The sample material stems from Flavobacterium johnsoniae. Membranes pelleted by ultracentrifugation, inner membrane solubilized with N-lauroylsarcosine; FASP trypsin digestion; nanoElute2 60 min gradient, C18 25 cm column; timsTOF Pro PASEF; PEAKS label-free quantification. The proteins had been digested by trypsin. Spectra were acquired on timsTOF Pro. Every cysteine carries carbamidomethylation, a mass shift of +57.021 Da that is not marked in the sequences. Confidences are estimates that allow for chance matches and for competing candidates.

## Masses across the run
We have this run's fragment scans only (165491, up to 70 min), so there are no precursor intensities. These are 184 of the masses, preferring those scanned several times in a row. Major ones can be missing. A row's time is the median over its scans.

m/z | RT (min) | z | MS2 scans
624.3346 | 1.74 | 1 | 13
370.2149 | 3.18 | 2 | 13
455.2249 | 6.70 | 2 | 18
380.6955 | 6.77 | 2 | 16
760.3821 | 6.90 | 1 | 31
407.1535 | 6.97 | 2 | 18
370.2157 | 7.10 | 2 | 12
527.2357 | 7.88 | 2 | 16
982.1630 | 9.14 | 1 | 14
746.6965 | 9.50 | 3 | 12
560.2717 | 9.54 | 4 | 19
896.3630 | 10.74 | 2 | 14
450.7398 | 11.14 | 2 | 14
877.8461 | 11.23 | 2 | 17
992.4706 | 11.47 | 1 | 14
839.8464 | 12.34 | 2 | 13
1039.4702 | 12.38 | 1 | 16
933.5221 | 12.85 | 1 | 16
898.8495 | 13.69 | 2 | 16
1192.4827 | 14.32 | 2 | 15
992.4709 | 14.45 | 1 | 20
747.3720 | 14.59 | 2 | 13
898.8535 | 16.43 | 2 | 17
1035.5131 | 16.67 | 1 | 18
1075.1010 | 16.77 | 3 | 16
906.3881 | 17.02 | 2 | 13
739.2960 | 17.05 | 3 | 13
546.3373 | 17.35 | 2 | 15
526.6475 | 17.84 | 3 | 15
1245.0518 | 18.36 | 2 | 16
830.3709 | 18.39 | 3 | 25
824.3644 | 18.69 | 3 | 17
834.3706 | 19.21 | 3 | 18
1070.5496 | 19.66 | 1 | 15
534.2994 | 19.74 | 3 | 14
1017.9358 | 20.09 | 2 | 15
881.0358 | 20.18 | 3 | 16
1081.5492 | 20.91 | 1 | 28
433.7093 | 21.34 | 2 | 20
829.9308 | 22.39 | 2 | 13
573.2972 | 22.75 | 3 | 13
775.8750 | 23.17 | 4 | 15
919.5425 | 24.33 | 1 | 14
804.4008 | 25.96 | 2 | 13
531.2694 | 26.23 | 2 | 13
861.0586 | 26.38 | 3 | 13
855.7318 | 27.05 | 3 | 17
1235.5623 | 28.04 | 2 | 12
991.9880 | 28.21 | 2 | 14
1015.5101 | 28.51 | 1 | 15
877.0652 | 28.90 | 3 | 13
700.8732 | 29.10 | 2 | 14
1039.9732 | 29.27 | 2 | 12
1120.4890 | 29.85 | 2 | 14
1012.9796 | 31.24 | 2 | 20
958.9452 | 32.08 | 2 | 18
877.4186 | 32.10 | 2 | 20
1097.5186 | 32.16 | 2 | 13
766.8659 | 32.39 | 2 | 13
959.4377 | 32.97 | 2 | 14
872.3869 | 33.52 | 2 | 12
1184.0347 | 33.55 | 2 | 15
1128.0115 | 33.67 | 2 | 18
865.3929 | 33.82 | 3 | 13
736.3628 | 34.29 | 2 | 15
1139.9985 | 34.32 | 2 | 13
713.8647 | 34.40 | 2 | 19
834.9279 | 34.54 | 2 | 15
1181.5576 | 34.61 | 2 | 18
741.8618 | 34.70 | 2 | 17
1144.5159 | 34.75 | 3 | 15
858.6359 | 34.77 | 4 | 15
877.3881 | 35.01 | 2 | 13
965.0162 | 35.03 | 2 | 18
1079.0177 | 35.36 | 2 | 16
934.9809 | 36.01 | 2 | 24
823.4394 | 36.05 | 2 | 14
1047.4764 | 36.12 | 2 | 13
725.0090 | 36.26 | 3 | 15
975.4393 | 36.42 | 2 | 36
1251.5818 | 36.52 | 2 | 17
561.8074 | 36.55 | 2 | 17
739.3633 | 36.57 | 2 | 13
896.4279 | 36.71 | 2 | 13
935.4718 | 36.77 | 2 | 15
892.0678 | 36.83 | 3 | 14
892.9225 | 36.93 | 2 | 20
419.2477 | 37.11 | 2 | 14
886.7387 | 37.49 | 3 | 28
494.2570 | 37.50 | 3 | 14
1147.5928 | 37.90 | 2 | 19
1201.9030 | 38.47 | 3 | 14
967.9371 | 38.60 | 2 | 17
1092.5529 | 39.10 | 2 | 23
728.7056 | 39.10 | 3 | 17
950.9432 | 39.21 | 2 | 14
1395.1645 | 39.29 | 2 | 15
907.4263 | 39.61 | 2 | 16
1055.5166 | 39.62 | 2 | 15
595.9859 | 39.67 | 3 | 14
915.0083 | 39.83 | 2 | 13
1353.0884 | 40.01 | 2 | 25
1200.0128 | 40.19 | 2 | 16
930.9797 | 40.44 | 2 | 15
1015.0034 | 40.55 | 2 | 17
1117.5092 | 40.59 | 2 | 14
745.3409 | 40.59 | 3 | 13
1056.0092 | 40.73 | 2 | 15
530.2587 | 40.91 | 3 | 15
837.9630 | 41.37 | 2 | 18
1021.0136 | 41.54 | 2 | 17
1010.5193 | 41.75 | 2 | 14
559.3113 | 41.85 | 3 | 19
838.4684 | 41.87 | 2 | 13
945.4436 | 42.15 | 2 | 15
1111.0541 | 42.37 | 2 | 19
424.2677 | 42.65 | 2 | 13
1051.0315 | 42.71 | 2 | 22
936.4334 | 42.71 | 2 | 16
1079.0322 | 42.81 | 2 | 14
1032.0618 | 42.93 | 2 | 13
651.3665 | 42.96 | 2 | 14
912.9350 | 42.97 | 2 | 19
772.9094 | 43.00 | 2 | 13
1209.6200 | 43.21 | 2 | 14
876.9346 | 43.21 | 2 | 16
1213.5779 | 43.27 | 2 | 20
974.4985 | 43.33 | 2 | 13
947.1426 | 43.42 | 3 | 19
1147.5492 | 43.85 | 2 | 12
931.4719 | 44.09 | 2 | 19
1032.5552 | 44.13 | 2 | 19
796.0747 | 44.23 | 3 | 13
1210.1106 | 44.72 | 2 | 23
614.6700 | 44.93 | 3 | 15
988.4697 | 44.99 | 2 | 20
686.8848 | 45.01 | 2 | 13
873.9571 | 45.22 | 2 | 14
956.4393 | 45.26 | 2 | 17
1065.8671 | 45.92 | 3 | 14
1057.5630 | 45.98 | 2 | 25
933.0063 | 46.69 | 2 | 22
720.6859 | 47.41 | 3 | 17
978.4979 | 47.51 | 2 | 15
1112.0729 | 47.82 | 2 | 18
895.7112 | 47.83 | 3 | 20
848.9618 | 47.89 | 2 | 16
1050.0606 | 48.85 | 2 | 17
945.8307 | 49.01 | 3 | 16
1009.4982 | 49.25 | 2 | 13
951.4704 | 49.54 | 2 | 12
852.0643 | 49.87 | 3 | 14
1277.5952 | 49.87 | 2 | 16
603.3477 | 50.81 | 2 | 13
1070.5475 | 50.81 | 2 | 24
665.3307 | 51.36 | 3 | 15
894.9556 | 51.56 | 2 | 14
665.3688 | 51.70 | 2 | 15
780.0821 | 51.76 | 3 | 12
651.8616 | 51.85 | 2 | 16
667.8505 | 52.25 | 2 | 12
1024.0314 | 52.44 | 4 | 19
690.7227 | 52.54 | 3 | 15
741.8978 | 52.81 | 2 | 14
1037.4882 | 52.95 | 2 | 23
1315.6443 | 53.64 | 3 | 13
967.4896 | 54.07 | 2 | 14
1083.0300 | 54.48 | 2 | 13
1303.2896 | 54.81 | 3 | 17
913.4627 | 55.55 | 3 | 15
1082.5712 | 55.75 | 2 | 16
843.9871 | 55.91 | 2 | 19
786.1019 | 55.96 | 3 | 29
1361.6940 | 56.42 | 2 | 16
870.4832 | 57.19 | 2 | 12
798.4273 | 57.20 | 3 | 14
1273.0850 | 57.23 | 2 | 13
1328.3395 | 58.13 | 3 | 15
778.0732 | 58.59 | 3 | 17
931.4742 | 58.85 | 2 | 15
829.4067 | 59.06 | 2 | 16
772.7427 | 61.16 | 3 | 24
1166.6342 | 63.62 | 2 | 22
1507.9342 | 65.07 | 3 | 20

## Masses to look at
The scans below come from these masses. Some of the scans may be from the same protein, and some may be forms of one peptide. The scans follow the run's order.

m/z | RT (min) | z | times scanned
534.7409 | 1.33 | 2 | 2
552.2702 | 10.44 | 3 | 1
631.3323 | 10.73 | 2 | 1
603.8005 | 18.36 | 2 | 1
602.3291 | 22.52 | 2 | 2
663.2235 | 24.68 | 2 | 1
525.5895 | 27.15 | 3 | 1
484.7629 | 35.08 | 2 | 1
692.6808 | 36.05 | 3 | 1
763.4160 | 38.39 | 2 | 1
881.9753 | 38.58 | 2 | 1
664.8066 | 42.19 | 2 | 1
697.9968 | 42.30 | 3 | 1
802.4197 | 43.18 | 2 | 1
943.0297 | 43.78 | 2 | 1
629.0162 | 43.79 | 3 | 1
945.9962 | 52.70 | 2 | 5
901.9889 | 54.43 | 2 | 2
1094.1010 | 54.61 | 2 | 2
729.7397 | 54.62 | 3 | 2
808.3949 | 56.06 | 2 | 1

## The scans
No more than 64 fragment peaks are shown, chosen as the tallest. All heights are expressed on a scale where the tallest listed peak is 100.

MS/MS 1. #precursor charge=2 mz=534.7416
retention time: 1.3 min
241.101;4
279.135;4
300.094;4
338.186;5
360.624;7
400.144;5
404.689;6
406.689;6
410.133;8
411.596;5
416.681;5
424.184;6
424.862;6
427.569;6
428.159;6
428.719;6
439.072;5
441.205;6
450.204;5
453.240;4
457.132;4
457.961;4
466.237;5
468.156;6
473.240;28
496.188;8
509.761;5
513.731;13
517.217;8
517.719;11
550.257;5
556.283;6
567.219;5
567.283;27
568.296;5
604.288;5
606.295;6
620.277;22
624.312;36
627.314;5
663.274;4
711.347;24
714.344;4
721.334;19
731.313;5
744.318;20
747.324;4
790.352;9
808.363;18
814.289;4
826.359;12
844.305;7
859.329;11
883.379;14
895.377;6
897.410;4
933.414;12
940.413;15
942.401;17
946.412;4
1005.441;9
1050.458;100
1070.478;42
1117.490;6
Fragment ions:
338.19,y2
466.24,y3
567.28,y4
624.31,y5
711.35,y6
826.36,y7
883.38,y8
940.41,y9
550.26,y4-NH3
606.30,y5-H2O
808.36,y7-H2O
404.69,y7-H2O²⁺
Proposed peptides:
- QGGDSGTQYR [0.99]
Source protein: Peptide methionine sulfoxide reductase MsrA (msrA, A0A1M5UZM1)

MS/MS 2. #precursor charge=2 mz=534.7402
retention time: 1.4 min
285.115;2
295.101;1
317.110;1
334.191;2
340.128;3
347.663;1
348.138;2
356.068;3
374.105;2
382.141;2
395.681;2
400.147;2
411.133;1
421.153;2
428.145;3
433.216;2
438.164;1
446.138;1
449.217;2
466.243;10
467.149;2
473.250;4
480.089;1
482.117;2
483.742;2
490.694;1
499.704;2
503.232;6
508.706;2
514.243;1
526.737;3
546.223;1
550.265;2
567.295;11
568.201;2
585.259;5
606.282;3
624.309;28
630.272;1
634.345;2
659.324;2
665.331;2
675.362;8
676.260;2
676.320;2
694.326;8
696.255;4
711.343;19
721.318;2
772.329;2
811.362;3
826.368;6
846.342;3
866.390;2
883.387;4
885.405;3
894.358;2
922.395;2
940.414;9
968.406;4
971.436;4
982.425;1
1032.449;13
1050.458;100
The same precursor as scan 1 and at about the same time. Shared peaks include that scan's y3, y4, y5, y6, y7, y8 and y9.
Fragment ions:
466.24,y3
567.30,y4
624.31,y5
711.34,y6
826.37,y7
883.39,y8
940.41,y9
894.36,b9
449.22,y3-NH3
550.27,y4-NH3
347.66,y6-NH3²⁺
922.40,y9-H2O
340.13,b4-H2O
428.15,b5-NH3
317.11,int(GGDS)
Proposed peptides:
- QGGDSGTQYR [0.99]
Source protein: Peptide methionine sulfoxide reductase MsrA (msrA, A0A1M5UZM1)

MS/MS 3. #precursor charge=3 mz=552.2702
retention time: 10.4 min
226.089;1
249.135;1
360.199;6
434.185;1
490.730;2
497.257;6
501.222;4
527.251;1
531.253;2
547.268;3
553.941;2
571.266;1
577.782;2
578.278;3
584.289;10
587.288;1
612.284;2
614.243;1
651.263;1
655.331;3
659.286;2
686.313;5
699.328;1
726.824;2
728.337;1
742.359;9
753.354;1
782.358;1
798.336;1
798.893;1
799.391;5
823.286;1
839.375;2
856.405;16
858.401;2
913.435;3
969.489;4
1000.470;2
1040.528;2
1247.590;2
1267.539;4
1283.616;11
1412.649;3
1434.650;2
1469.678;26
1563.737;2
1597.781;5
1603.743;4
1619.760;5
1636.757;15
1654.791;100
Fragment ions:
360.20,y4
497.26,y5
249.14,y5²⁺
584.29,y6
655.33,y7
742.36,y8
856.41,y9
969.49,y10
1040.53,y11
577.78,y12²⁺
1283.62,y13
1412.65,y14
1469.68,y15
1597.78,y16
501.22,b5
686.31,b7
799.39,b8
913.44,b9
1000.47,b10
839.38,y9-NH3
726.82,y15-NH3²⁺
782.36,b8-NH3
527.25,b11-H2O²⁺
571.27,b12-NH3²⁺
1654.79,precursor
Proposed peptides:
- GKGEENAINSASHGAGR [0.99]
Source protein: 3'-phosphate/5'-hydroxy nucleic acid ligase (Fjoh_4745, A5FAM4)

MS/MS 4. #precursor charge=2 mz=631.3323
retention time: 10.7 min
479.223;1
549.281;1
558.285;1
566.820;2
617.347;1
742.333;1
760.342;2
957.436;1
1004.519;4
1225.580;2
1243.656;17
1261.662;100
Fragment ions:
617.35,y5
1004.52,y9
760.34,b7
558.29,b10²⁺
742.33,b7-H2O
1261.66,precursor
Proposed peptides:
- EKGSDKDLIEK [0.90]
Source protein: Response regulator receiver protein (Fjoh_2083, A5FI58)

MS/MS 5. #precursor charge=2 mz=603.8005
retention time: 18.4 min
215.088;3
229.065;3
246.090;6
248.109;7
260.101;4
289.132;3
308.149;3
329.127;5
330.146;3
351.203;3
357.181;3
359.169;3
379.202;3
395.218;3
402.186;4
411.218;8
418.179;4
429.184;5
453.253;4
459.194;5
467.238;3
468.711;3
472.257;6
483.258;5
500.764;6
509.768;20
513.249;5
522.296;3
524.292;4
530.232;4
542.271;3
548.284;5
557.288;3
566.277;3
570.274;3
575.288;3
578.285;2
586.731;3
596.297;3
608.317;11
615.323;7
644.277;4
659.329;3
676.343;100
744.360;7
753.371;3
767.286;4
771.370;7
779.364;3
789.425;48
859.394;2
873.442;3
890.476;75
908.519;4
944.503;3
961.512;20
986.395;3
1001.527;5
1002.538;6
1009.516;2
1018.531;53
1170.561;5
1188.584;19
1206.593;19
Fragment ions:
411.22,y3
548.28,y4
676.34,y6
789.43,y7
395.22,y7²⁺
890.48,y8
961.51,y9
1018.53,y10
509.77,y10²⁺
575.29,y11²⁺
246.09,b3
418.18,b5
659.33,b8
873.44,y8-NH3
472.26,y9-H2O²⁺
500.76,y10-H2O²⁺
566.28,y11-H2O²⁺
513.25,b6-H2O
1206.59,precursor
Proposed peptides:
- GMGATIAGHYTK [0.99]
Source protein: 3'-phosphate/5'-hydroxy nucleic acid ligase (Fjoh_4745, A5FAM4)

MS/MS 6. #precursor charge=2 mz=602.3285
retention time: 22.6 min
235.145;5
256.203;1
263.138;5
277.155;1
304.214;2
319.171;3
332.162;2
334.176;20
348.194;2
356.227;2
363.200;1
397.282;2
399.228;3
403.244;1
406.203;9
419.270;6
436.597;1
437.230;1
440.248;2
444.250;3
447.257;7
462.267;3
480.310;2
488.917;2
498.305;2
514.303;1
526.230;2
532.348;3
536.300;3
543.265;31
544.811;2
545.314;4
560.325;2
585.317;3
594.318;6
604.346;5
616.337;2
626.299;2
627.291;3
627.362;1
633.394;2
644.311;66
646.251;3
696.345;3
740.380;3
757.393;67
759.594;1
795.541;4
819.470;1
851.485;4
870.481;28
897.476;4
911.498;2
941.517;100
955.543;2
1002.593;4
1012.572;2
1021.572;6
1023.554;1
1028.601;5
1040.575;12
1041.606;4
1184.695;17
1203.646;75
Fragment ions:
319.17,y3
406.20,y4
543.27,y5
644.31,y6
757.39,y7
870.48,y8
941.52,y9
1040.58,y10
263.14,b2
334.18,b3
447.26,b4
526.23,y5-NH3
626.30,y6-H2O
627.29,y6-NH3
1023.55,y10-NH3
235.15,a2
1203.65,precursor
397.28,int(VALL)
Proposed peptides:
- YVALLTHSGSR [0.99]
Source protein: 3'-phosphate/5'-hydroxy nucleic acid ligase (Fjoh_4745, A5FAM4)

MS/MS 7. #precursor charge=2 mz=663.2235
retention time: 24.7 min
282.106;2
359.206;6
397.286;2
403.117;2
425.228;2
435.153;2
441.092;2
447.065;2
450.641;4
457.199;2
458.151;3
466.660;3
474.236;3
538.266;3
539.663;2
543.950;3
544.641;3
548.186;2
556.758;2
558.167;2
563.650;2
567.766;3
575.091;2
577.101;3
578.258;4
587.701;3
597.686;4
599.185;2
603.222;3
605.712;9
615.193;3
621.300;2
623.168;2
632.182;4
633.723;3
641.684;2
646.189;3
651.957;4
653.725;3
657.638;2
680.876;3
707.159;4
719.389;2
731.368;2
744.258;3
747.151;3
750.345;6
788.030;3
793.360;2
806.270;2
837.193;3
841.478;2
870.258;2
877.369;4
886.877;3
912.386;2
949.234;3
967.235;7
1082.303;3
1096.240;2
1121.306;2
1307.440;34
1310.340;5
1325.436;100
Fragment ions: -
Proposed peptides: no peptide assigned

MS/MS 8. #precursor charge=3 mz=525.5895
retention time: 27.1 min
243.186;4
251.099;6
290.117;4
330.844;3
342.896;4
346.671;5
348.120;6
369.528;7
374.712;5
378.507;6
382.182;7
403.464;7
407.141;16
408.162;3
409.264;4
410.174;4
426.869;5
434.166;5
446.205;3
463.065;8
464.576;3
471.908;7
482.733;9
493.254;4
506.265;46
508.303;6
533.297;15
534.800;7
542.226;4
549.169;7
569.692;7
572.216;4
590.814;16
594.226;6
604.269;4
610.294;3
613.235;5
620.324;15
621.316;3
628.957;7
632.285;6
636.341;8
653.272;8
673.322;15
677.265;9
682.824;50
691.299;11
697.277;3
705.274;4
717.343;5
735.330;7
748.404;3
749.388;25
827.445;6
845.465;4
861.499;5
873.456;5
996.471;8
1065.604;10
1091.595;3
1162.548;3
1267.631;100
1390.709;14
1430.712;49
Fragment ions:
506.27,y4
620.32,y5
748.40,y6
374.71,y6²⁺
861.50,y7
1065.60,y9
533.30,y9²⁺
590.81,y10²⁺
1267.63,y11
1430.71,y12
290.12,b3-H2O
610.29,b12-H2O²⁺
446.21,int(NPAY)
Proposed peptides:
- SGYSDGFIKNPAYR [0.99]
Source protein: Peptide methionine sulfoxide reductase MsrA (msrA, A0A1M5UZM1)

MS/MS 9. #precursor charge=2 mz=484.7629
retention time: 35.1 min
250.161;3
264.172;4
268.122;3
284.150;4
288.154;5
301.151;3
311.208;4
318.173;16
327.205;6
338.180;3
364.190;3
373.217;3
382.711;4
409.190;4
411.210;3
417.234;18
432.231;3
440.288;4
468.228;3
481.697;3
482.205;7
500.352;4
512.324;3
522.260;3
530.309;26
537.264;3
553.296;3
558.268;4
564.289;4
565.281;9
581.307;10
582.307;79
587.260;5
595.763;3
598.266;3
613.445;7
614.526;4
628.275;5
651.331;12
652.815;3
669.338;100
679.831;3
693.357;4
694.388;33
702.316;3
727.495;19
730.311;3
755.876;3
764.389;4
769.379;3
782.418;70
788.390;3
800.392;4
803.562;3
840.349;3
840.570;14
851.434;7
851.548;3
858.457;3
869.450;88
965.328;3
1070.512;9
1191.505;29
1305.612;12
Fragment ions: -
Proposed peptides: no reliable match

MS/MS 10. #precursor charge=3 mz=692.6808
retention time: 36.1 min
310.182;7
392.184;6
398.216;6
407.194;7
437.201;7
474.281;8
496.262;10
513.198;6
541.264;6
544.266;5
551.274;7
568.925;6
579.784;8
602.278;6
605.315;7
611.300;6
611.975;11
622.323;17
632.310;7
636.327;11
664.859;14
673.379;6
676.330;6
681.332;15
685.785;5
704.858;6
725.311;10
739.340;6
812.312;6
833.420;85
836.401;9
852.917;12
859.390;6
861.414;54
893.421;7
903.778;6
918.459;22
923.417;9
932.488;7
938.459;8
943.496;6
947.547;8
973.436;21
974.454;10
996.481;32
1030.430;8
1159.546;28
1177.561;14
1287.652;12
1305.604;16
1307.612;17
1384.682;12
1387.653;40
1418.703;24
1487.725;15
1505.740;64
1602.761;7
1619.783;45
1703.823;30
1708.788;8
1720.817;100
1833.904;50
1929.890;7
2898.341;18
Fragment ions:
310.18,y2
632.31,y5
836.40,y7
551.27,y10²⁺
579.78,y11²⁺
1305.60,y12
1418.70,y13
1505.74,y14
1619.78,y15
1720.82,y16
1833.90,y17
611.98,y17³⁺
1929.89,b18
1487.73,y14-H2O
1602.76,y15-NH3
1703.82,y16-NH3
Proposed peptides:
- ELITNSIFGAGHGFHGQYK [0.99]
Source protein: 3'-phosphate/5'-hydroxy nucleic acid ligase (Fjoh_4745, A5FAM4)

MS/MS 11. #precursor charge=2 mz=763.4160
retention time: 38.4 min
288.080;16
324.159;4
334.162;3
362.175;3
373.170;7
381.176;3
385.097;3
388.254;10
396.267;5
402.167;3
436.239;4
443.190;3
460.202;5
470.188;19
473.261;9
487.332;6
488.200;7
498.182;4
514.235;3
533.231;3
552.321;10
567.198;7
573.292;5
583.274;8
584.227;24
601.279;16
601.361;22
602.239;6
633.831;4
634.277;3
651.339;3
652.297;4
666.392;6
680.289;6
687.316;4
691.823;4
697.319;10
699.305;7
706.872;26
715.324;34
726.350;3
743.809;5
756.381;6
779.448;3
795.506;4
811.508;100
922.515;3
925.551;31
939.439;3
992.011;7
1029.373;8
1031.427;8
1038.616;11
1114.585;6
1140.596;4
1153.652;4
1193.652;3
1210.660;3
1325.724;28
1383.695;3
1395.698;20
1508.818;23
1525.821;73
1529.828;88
Fragment ions:
925.55,y9
1038.62,y10
1153.65,y11
1210.66,y12
373.17,b4
488.20,b5
601.28,b6
1193.65,y12-NH3
470.19,b5-H2O
583.27,b6-H2O
460.20,a5
Proposed peptides:
- SVEGDLVPVTIGDPK [0.90]
Source protein: IPT/TIG domain-containing protein (SAMN05444388_102527, A0A1M5JIB8)

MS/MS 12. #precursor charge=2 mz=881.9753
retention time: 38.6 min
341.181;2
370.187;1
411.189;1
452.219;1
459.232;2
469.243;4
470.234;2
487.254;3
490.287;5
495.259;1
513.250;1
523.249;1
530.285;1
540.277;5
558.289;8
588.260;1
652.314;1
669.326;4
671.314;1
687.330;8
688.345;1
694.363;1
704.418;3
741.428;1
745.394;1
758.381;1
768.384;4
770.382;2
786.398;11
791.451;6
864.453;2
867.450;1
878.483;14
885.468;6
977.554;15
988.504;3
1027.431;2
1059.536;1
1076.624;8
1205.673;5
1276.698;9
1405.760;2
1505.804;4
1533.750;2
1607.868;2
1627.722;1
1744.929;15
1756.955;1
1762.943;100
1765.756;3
Fragment ions:
490.29,y4
704.42,y6
791.45,y7
878.48,y8
977.55,y9
1076.62,y10
1205.67,y11
1276.70,y12
1505.80,y14
487.25,b5
558.29,b6
687.33,b7
786.40,b8
885.47,b9
1059.54,b11
694.36,y13-NH3²⁺
341.18,b4-H2O
469.24,b5-H2O
540.28,b6-H2O
669.33,b7-H2O
768.38,b8-H2O
867.45,b9-H2O
1762.94,precursor
Proposed peptides:
- VGTTQAEVVSSTLTEIK [0.99]
Source protein: IPT/TIG domain-containing protein (SAMN05444388_102527, A0A1M5JIB8)

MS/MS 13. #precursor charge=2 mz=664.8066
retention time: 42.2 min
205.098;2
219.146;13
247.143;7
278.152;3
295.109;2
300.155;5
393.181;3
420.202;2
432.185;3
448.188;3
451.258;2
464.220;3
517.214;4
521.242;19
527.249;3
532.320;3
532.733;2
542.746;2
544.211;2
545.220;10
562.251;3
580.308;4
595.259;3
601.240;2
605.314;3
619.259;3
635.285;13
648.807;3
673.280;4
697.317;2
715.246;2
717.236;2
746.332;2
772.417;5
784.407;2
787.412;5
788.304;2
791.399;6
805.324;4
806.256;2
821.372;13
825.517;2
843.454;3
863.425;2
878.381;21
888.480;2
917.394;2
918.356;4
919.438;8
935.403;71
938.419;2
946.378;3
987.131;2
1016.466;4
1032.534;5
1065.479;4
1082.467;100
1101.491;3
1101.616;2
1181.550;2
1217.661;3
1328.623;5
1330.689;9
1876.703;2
Fragment ions:
278.15,y2
393.18,y3
464.22,y4
521.24,y5
635.29,y6
821.37,y7
878.38,y8
935.40,y9
1082.47,y10
1181.55,y11
247.14,b2
917.39,y9-H2O
532.73,y10-H2O²⁺
219.15,a2
205.10,int(FG)
Proposed peptides:
- FVFGGWNGADMK [0.99]
Source protein: IPT/TIG domain-containing protein (SAMN05444388_102527, A0A1M5JIB8)

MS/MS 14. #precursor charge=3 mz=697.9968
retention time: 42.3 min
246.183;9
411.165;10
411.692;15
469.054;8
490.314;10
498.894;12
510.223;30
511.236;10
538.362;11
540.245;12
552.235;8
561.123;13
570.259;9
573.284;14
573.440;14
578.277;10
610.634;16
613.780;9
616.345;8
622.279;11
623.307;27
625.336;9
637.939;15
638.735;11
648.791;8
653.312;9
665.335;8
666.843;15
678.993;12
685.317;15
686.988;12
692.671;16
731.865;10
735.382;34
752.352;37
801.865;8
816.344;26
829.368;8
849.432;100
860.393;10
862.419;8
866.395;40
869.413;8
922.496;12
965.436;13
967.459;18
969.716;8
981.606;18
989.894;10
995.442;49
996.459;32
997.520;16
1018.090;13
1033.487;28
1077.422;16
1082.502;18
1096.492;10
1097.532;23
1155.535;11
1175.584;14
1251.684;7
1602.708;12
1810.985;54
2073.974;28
Fragment ions:
246.18,y2
735.38,y6
849.43,y7
1097.53,y9
411.17,b4
510.22,b5
623.31,b6
752.35,b7
866.40,b8
995.44,b9
1096.49,b10
622.28,b11²⁺
1602.71,b14
540.25,b10-NH3²⁺
613.78,b11-NH3²⁺
Proposed peptides:
- SDHAVLENETFNMNPFVK [0.99]
Source protein: 3'-phosphate/5'-hydroxy nucleic acid ligase (Fjoh_4745, A5FAM4)

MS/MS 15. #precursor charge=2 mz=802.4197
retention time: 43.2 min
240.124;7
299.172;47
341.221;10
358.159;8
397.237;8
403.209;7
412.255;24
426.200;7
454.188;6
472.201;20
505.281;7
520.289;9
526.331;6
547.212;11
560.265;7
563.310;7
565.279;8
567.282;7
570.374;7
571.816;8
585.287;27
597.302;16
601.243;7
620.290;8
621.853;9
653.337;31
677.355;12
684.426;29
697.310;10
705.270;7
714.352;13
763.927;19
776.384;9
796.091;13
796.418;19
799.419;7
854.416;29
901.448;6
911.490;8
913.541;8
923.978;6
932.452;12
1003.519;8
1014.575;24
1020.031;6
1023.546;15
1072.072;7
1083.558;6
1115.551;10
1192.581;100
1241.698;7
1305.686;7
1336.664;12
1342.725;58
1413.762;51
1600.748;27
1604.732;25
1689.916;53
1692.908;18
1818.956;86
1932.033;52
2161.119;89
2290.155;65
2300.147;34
Fragment ions:
620.29,y5
776.38,y7
932.45,y9
1192.58,y11
1305.69,y12
653.34,y12²⁺
299.17,b3
412.26,b4
Proposed peptides:
- NAIIPYGVGVDIGCR [0.90]
Source protein: 3'-phosphate/5'-hydroxy nucleic acid ligase (Fjoh_4745, A5FAM4)
Looks chimeric with: IEDNLEYIATVETIDNGKPIR/3 at m/z 801.75, with b3 358.16, y5 570.37, b5 585.29, y15 1689.92, y16 1818.96, y19 2161.12, y20 2290.16

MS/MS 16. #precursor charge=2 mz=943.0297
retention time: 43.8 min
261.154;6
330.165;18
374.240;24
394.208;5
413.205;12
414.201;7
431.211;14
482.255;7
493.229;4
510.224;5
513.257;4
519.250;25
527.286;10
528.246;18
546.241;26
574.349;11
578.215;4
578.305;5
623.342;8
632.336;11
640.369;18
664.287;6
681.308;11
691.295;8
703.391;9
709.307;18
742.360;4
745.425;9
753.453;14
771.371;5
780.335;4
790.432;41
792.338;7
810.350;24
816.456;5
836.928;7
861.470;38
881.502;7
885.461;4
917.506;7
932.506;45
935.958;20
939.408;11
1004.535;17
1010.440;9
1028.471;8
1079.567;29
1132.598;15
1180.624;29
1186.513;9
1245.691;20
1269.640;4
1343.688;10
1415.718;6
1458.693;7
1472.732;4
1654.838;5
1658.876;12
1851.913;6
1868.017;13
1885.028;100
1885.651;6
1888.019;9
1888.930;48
Fragment ions:
519.25,y4
632.34,y5
745.43,y6
816.46,y7
917.51,y8
1004.54,y9
1132.60,y10
1245.69,y11
623.34,y11²⁺
1658.88,y15
527.29,b5
640.37,b6
753.45,b7
881.50,b8
Proposed peptides:
- ILNGEILQSTAIIESQR [0.99]
Source protein: Response regulator receiver protein (Fjoh_2083, A5FI58)

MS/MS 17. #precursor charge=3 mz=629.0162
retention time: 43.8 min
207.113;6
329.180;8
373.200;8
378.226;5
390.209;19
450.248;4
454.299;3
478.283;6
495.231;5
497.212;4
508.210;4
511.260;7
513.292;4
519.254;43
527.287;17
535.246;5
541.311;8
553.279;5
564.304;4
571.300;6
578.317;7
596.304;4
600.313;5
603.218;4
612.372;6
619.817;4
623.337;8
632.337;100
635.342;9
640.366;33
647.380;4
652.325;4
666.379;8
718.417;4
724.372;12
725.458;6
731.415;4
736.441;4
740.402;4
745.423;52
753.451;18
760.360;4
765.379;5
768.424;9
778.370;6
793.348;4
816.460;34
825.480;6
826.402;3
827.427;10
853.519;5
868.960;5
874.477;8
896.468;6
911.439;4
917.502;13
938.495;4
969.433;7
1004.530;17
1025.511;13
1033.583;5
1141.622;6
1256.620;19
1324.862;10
The same neutral mass as scan 16, in a different charge state and at about the same time. The peaks in common include scan 16's b7, y4, y5, y6, y7, y8, y9 and y11²⁺.
Fragment ions:
390.21,y3
519.25,y4
632.34,y5
745.42,y6
816.46,y7
917.50,y8
1004.53,y9
623.34,y11²⁺
527.29,b5
640.37,b6
753.45,b7
450.25,y8-H2O²⁺
612.37,a6
725.46,a7
329.18,int(LQS)
Proposed peptides:
- ILNGEILQSTAIIESQR [0.99]
Source protein: Response regulator receiver protein (Fjoh_2083, A5FI58)

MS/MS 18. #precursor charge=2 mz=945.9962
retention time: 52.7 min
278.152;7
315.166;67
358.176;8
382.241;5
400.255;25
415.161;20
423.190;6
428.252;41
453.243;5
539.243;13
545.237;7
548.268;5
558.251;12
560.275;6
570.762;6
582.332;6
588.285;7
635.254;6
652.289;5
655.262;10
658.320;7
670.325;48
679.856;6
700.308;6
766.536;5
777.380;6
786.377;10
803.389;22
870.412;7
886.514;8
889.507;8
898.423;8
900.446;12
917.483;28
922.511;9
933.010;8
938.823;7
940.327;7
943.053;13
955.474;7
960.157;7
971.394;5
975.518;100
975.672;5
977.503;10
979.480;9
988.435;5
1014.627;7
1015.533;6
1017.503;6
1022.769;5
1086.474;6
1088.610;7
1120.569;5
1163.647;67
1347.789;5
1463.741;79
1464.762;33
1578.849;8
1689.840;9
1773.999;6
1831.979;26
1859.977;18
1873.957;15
Fragment ions:
975.52,y9
1088.61,y10
1463.74,y13
315.17,b3
428.25,b4
803.39,b7
786.38,b7-NH3
400.26,a4
Proposed peptides:
- TVNLPDYIPLSMSAIEK [0.90]
Source protein: Response regulator receiver protein (Fjoh_2083, A5FI58)

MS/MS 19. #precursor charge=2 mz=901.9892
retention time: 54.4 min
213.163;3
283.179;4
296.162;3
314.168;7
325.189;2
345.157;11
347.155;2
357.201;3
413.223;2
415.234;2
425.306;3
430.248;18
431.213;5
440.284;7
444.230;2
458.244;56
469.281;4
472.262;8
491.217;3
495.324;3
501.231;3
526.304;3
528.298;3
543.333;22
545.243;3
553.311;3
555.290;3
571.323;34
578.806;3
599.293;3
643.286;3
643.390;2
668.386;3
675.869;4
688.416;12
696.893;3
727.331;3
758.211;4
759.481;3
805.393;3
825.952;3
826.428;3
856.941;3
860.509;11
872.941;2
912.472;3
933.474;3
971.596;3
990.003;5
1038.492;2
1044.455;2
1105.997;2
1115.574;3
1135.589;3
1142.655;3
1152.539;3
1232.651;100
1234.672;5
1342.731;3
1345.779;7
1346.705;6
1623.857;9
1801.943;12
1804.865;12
Fragment ions:
688.42,y6
860.51,y8
1135.59,y11
1232.65,y12
345.16,b4
458.24,b5
571.32,b6
668.39,b7
1115.57,b12
553.31,b6-H2O
430.25,a5
543.33,a6
415.23,int(PGFL)
545.24,int(PGSMTA)
Proposed peptides:
- GVMGIIPGSMTAPGFLVR [0.90]
Source protein: 3'-phosphate/5'-hydroxy nucleic acid ligase (Fjoh_4745, A5FAM4)

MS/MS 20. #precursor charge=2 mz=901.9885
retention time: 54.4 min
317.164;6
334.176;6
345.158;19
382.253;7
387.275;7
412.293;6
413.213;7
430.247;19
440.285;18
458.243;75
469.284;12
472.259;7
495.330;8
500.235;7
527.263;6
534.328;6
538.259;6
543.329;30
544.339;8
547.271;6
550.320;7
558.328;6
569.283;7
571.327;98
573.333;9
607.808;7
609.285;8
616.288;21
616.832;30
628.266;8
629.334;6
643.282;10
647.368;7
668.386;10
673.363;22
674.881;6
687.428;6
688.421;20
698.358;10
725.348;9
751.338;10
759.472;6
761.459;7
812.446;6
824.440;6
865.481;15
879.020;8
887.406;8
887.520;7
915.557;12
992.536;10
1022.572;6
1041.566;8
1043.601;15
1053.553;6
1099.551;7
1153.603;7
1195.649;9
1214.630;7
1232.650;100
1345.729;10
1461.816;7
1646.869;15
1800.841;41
Same precursor as scan 19 and at about the same time. Recurring here: that scan's b4, b5, b6, b7, y6 and y12.
Fragment ions:
387.28,y3
688.42,y6
1232.65,y12
616.83,y12²⁺
1345.73,y13
673.36,y13²⁺
1646.87,y16
345.16,b4
458.24,b5
571.33,b6
668.39,b7
812.45,b9
1214.63,y12-H2O
317.16,a4
430.25,a5
543.33,a6
Proposed peptides:
- GVMGIIPGSMTAPGFLVR [0.90]
Source protein: 3'-phosphate/5'-hydroxy nucleic acid ligase (Fjoh_4745, A5FAM4)

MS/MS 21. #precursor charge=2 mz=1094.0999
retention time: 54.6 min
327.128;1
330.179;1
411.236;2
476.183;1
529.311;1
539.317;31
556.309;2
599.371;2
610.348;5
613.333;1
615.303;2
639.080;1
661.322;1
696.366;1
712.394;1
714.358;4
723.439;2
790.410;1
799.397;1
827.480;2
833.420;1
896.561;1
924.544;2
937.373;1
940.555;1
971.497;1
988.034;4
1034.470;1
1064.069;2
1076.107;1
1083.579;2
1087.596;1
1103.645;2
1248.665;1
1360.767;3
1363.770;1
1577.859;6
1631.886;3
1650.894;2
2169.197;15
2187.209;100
Fragment ions:
539.32,y5
610.35,y6
723.44,y7
1360.77,y12
1631.89,y15
988.03,y18²⁺
556.31,b5
613.33,b6
940.56,b9
1577.86,b14
696.37,b7-H2O
2187.21,precursor
Proposed peptides:
- LVTNQGTILYDFVIAPPTPK [0.90]
Source protein: IPT/TIG domain-containing protein (SAMN05444388_102527, A0A1M5JIB8)

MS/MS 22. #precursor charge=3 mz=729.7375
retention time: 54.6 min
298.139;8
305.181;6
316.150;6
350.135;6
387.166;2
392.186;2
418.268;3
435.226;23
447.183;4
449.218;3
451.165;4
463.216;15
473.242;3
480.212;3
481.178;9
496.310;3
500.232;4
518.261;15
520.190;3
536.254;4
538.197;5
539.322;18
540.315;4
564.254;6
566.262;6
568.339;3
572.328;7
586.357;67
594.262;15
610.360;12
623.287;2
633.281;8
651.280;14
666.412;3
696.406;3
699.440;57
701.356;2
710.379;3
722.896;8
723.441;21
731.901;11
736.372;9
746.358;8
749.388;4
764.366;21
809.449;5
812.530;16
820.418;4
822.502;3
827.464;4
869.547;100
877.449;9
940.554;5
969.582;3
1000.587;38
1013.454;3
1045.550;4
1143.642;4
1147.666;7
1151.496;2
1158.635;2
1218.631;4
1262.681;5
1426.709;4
Same neutral mass as scan 21, in a different charge state and at about the same time. Shared peaks include that scan's b9, y5, y6 and y7.
Fragment ions:
539.32,y5
610.36,y6
723.44,y7
822.50,y8
969.58,y9
827.46,b8
940.55,b9
1218.63,b11
809.45,b8-H2O
Proposed peptides:
- LVTNQGTILYDFVIAPPTPK [0.90]
Source protein: IPT/TIG domain-containing protein (SAMN05444388_102527, A0A1M5JIB8)

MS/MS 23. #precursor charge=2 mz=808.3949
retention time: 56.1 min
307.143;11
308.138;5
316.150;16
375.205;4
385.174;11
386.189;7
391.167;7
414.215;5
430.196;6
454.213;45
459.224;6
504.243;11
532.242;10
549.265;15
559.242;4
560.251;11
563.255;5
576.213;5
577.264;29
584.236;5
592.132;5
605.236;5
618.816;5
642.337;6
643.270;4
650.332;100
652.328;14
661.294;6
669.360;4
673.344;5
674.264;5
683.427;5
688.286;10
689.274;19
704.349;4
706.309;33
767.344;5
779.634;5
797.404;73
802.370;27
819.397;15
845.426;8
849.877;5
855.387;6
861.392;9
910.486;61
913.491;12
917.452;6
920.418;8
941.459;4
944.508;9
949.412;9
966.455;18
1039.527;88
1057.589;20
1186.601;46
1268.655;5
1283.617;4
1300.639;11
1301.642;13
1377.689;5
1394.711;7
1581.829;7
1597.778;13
Fragment ions:
307.14,y2
454.21,y3
650.33,y5
797.40,y6
910.49,y7
1039.53,y8
1186.60,y9
1300.64,y10
316.15,b3
430.20,b4
577.26,b5
706.31,b6
819.40,b7
966.46,b8
1283.62,y10-NH3
559.24,b5-H2O
688.29,b6-H2O
689.27,b6-NH3
802.37,b7-NH3
549.27,a5
375.21,int(INF)
504.24,int(INFE)
1301.64,y10 13C
Proposed peptides:
- SDINFELFPVFCK [0.99]
Source protein: Response regulator receiver protein (Fjoh_2083, A5FI58)

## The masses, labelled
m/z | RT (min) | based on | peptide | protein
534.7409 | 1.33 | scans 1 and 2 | QGGDSGTQYR | msrA
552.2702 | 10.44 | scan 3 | GKGEENAINSASHGAGR | 3'-phosphate/5'-hydroxy nucleic acid ligase (A5FAM4)
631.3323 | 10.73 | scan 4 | EKGSDKDLIEK | Response regulator receiver protein (A5FI58)
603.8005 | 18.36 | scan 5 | GMGATIAGHYTK | 3'-phosphate/5'-hydroxy nucleic acid ligase (A5FAM4)
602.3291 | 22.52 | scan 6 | YVALLTHSGSR | 3'-phosphate/5'-hydroxy nucleic acid ligase (A5FAM4)
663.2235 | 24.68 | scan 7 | unassigned | -
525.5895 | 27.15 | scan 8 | SGYSDGFIKNPAYR | msrA
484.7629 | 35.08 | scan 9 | unassigned | -
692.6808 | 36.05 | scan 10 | ELITNSIFGAGHGFHGQYK | 3'-phosphate/5'-hydroxy nucleic acid ligase (A5FAM4)
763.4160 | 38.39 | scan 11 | SVEGDLVPVTIGDPK | IPT/TIG domain-containing protein (A0A1M5JIB8)
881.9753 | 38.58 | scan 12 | VGTTQAEVVSSTLTEIK | IPT/TIG domain-containing protein (A0A1M5JIB8)
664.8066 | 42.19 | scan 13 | FVFGGWNGADMK | IPT/TIG domain-containing protein (A0A1M5JIB8)
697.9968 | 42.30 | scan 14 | SDHAVLENETFNMNPFVK | 3'-phosphate/5'-hydroxy nucleic acid ligase (A5FAM4)
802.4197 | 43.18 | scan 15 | NAIIPYGVGVDIGCR | 3'-phosphate/5'-hydroxy nucleic acid ligase (A5FAM4)
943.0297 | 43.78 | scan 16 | ILNGEILQSTAIIESQR | Response regulator receiver protein (A5FI58)
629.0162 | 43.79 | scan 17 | ILNGEILQSTAIIESQR | Response regulator receiver protein (A5FI58)
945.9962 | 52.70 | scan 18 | TVNLPDYIPLSMSAIEK | Response regulator receiver protein (A5FI58)
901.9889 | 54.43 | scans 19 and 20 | GVMGIIPGSMTAPGFLVR | 3'-phosphate/5'-hydroxy nucleic acid ligase (A5FAM4)
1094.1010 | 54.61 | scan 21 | LVTNQGTILYDFVIAPPTPK | IPT/TIG domain-containing protein (A0A1M5JIB8)
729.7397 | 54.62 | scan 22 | LVTNQGTILYDFVIAPPTPK | IPT/TIG domain-containing protein (A0A1M5JIB8)
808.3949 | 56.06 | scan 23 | SDINFELFPVFCK | Response regulator receiver protein (A5FI58)

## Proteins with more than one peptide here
- Scans 1, 2 and 8: 2 peptides of Peptide methionine sulfoxide reductase MsrA (msrA, A0A1M5UZM1). These scans cover residues 53-66 and 109-118 of its 198 residues.
- Scans 3, 5, 6, 10, 14, 15, 19 and 20: 7 peptides of 3'-phosphate/5'-hydroxy nucleic acid ligase (Fjoh_4745, A5FAM4). These scans cover residues 137-151, 174-210, 251-273 and 365-399 of its 473 residues.
- Scans 4, 16, 17, 18 and 23: 4 peptides of Response regulator receiver protein (Fjoh_2083, A5FI58). These scans cover residues 121-133, 135-151, 177-193 and 205-215 of its 222 residues.
- Scans 11, 12, 13, 21 and 22: 4 peptides of IPT/TIG domain-containing protein (SAMN05444388_102527, A0A1M5JIB8). These scans cover residues 46-60, 114-133, 162-178 and 246-257 of its 345 residues.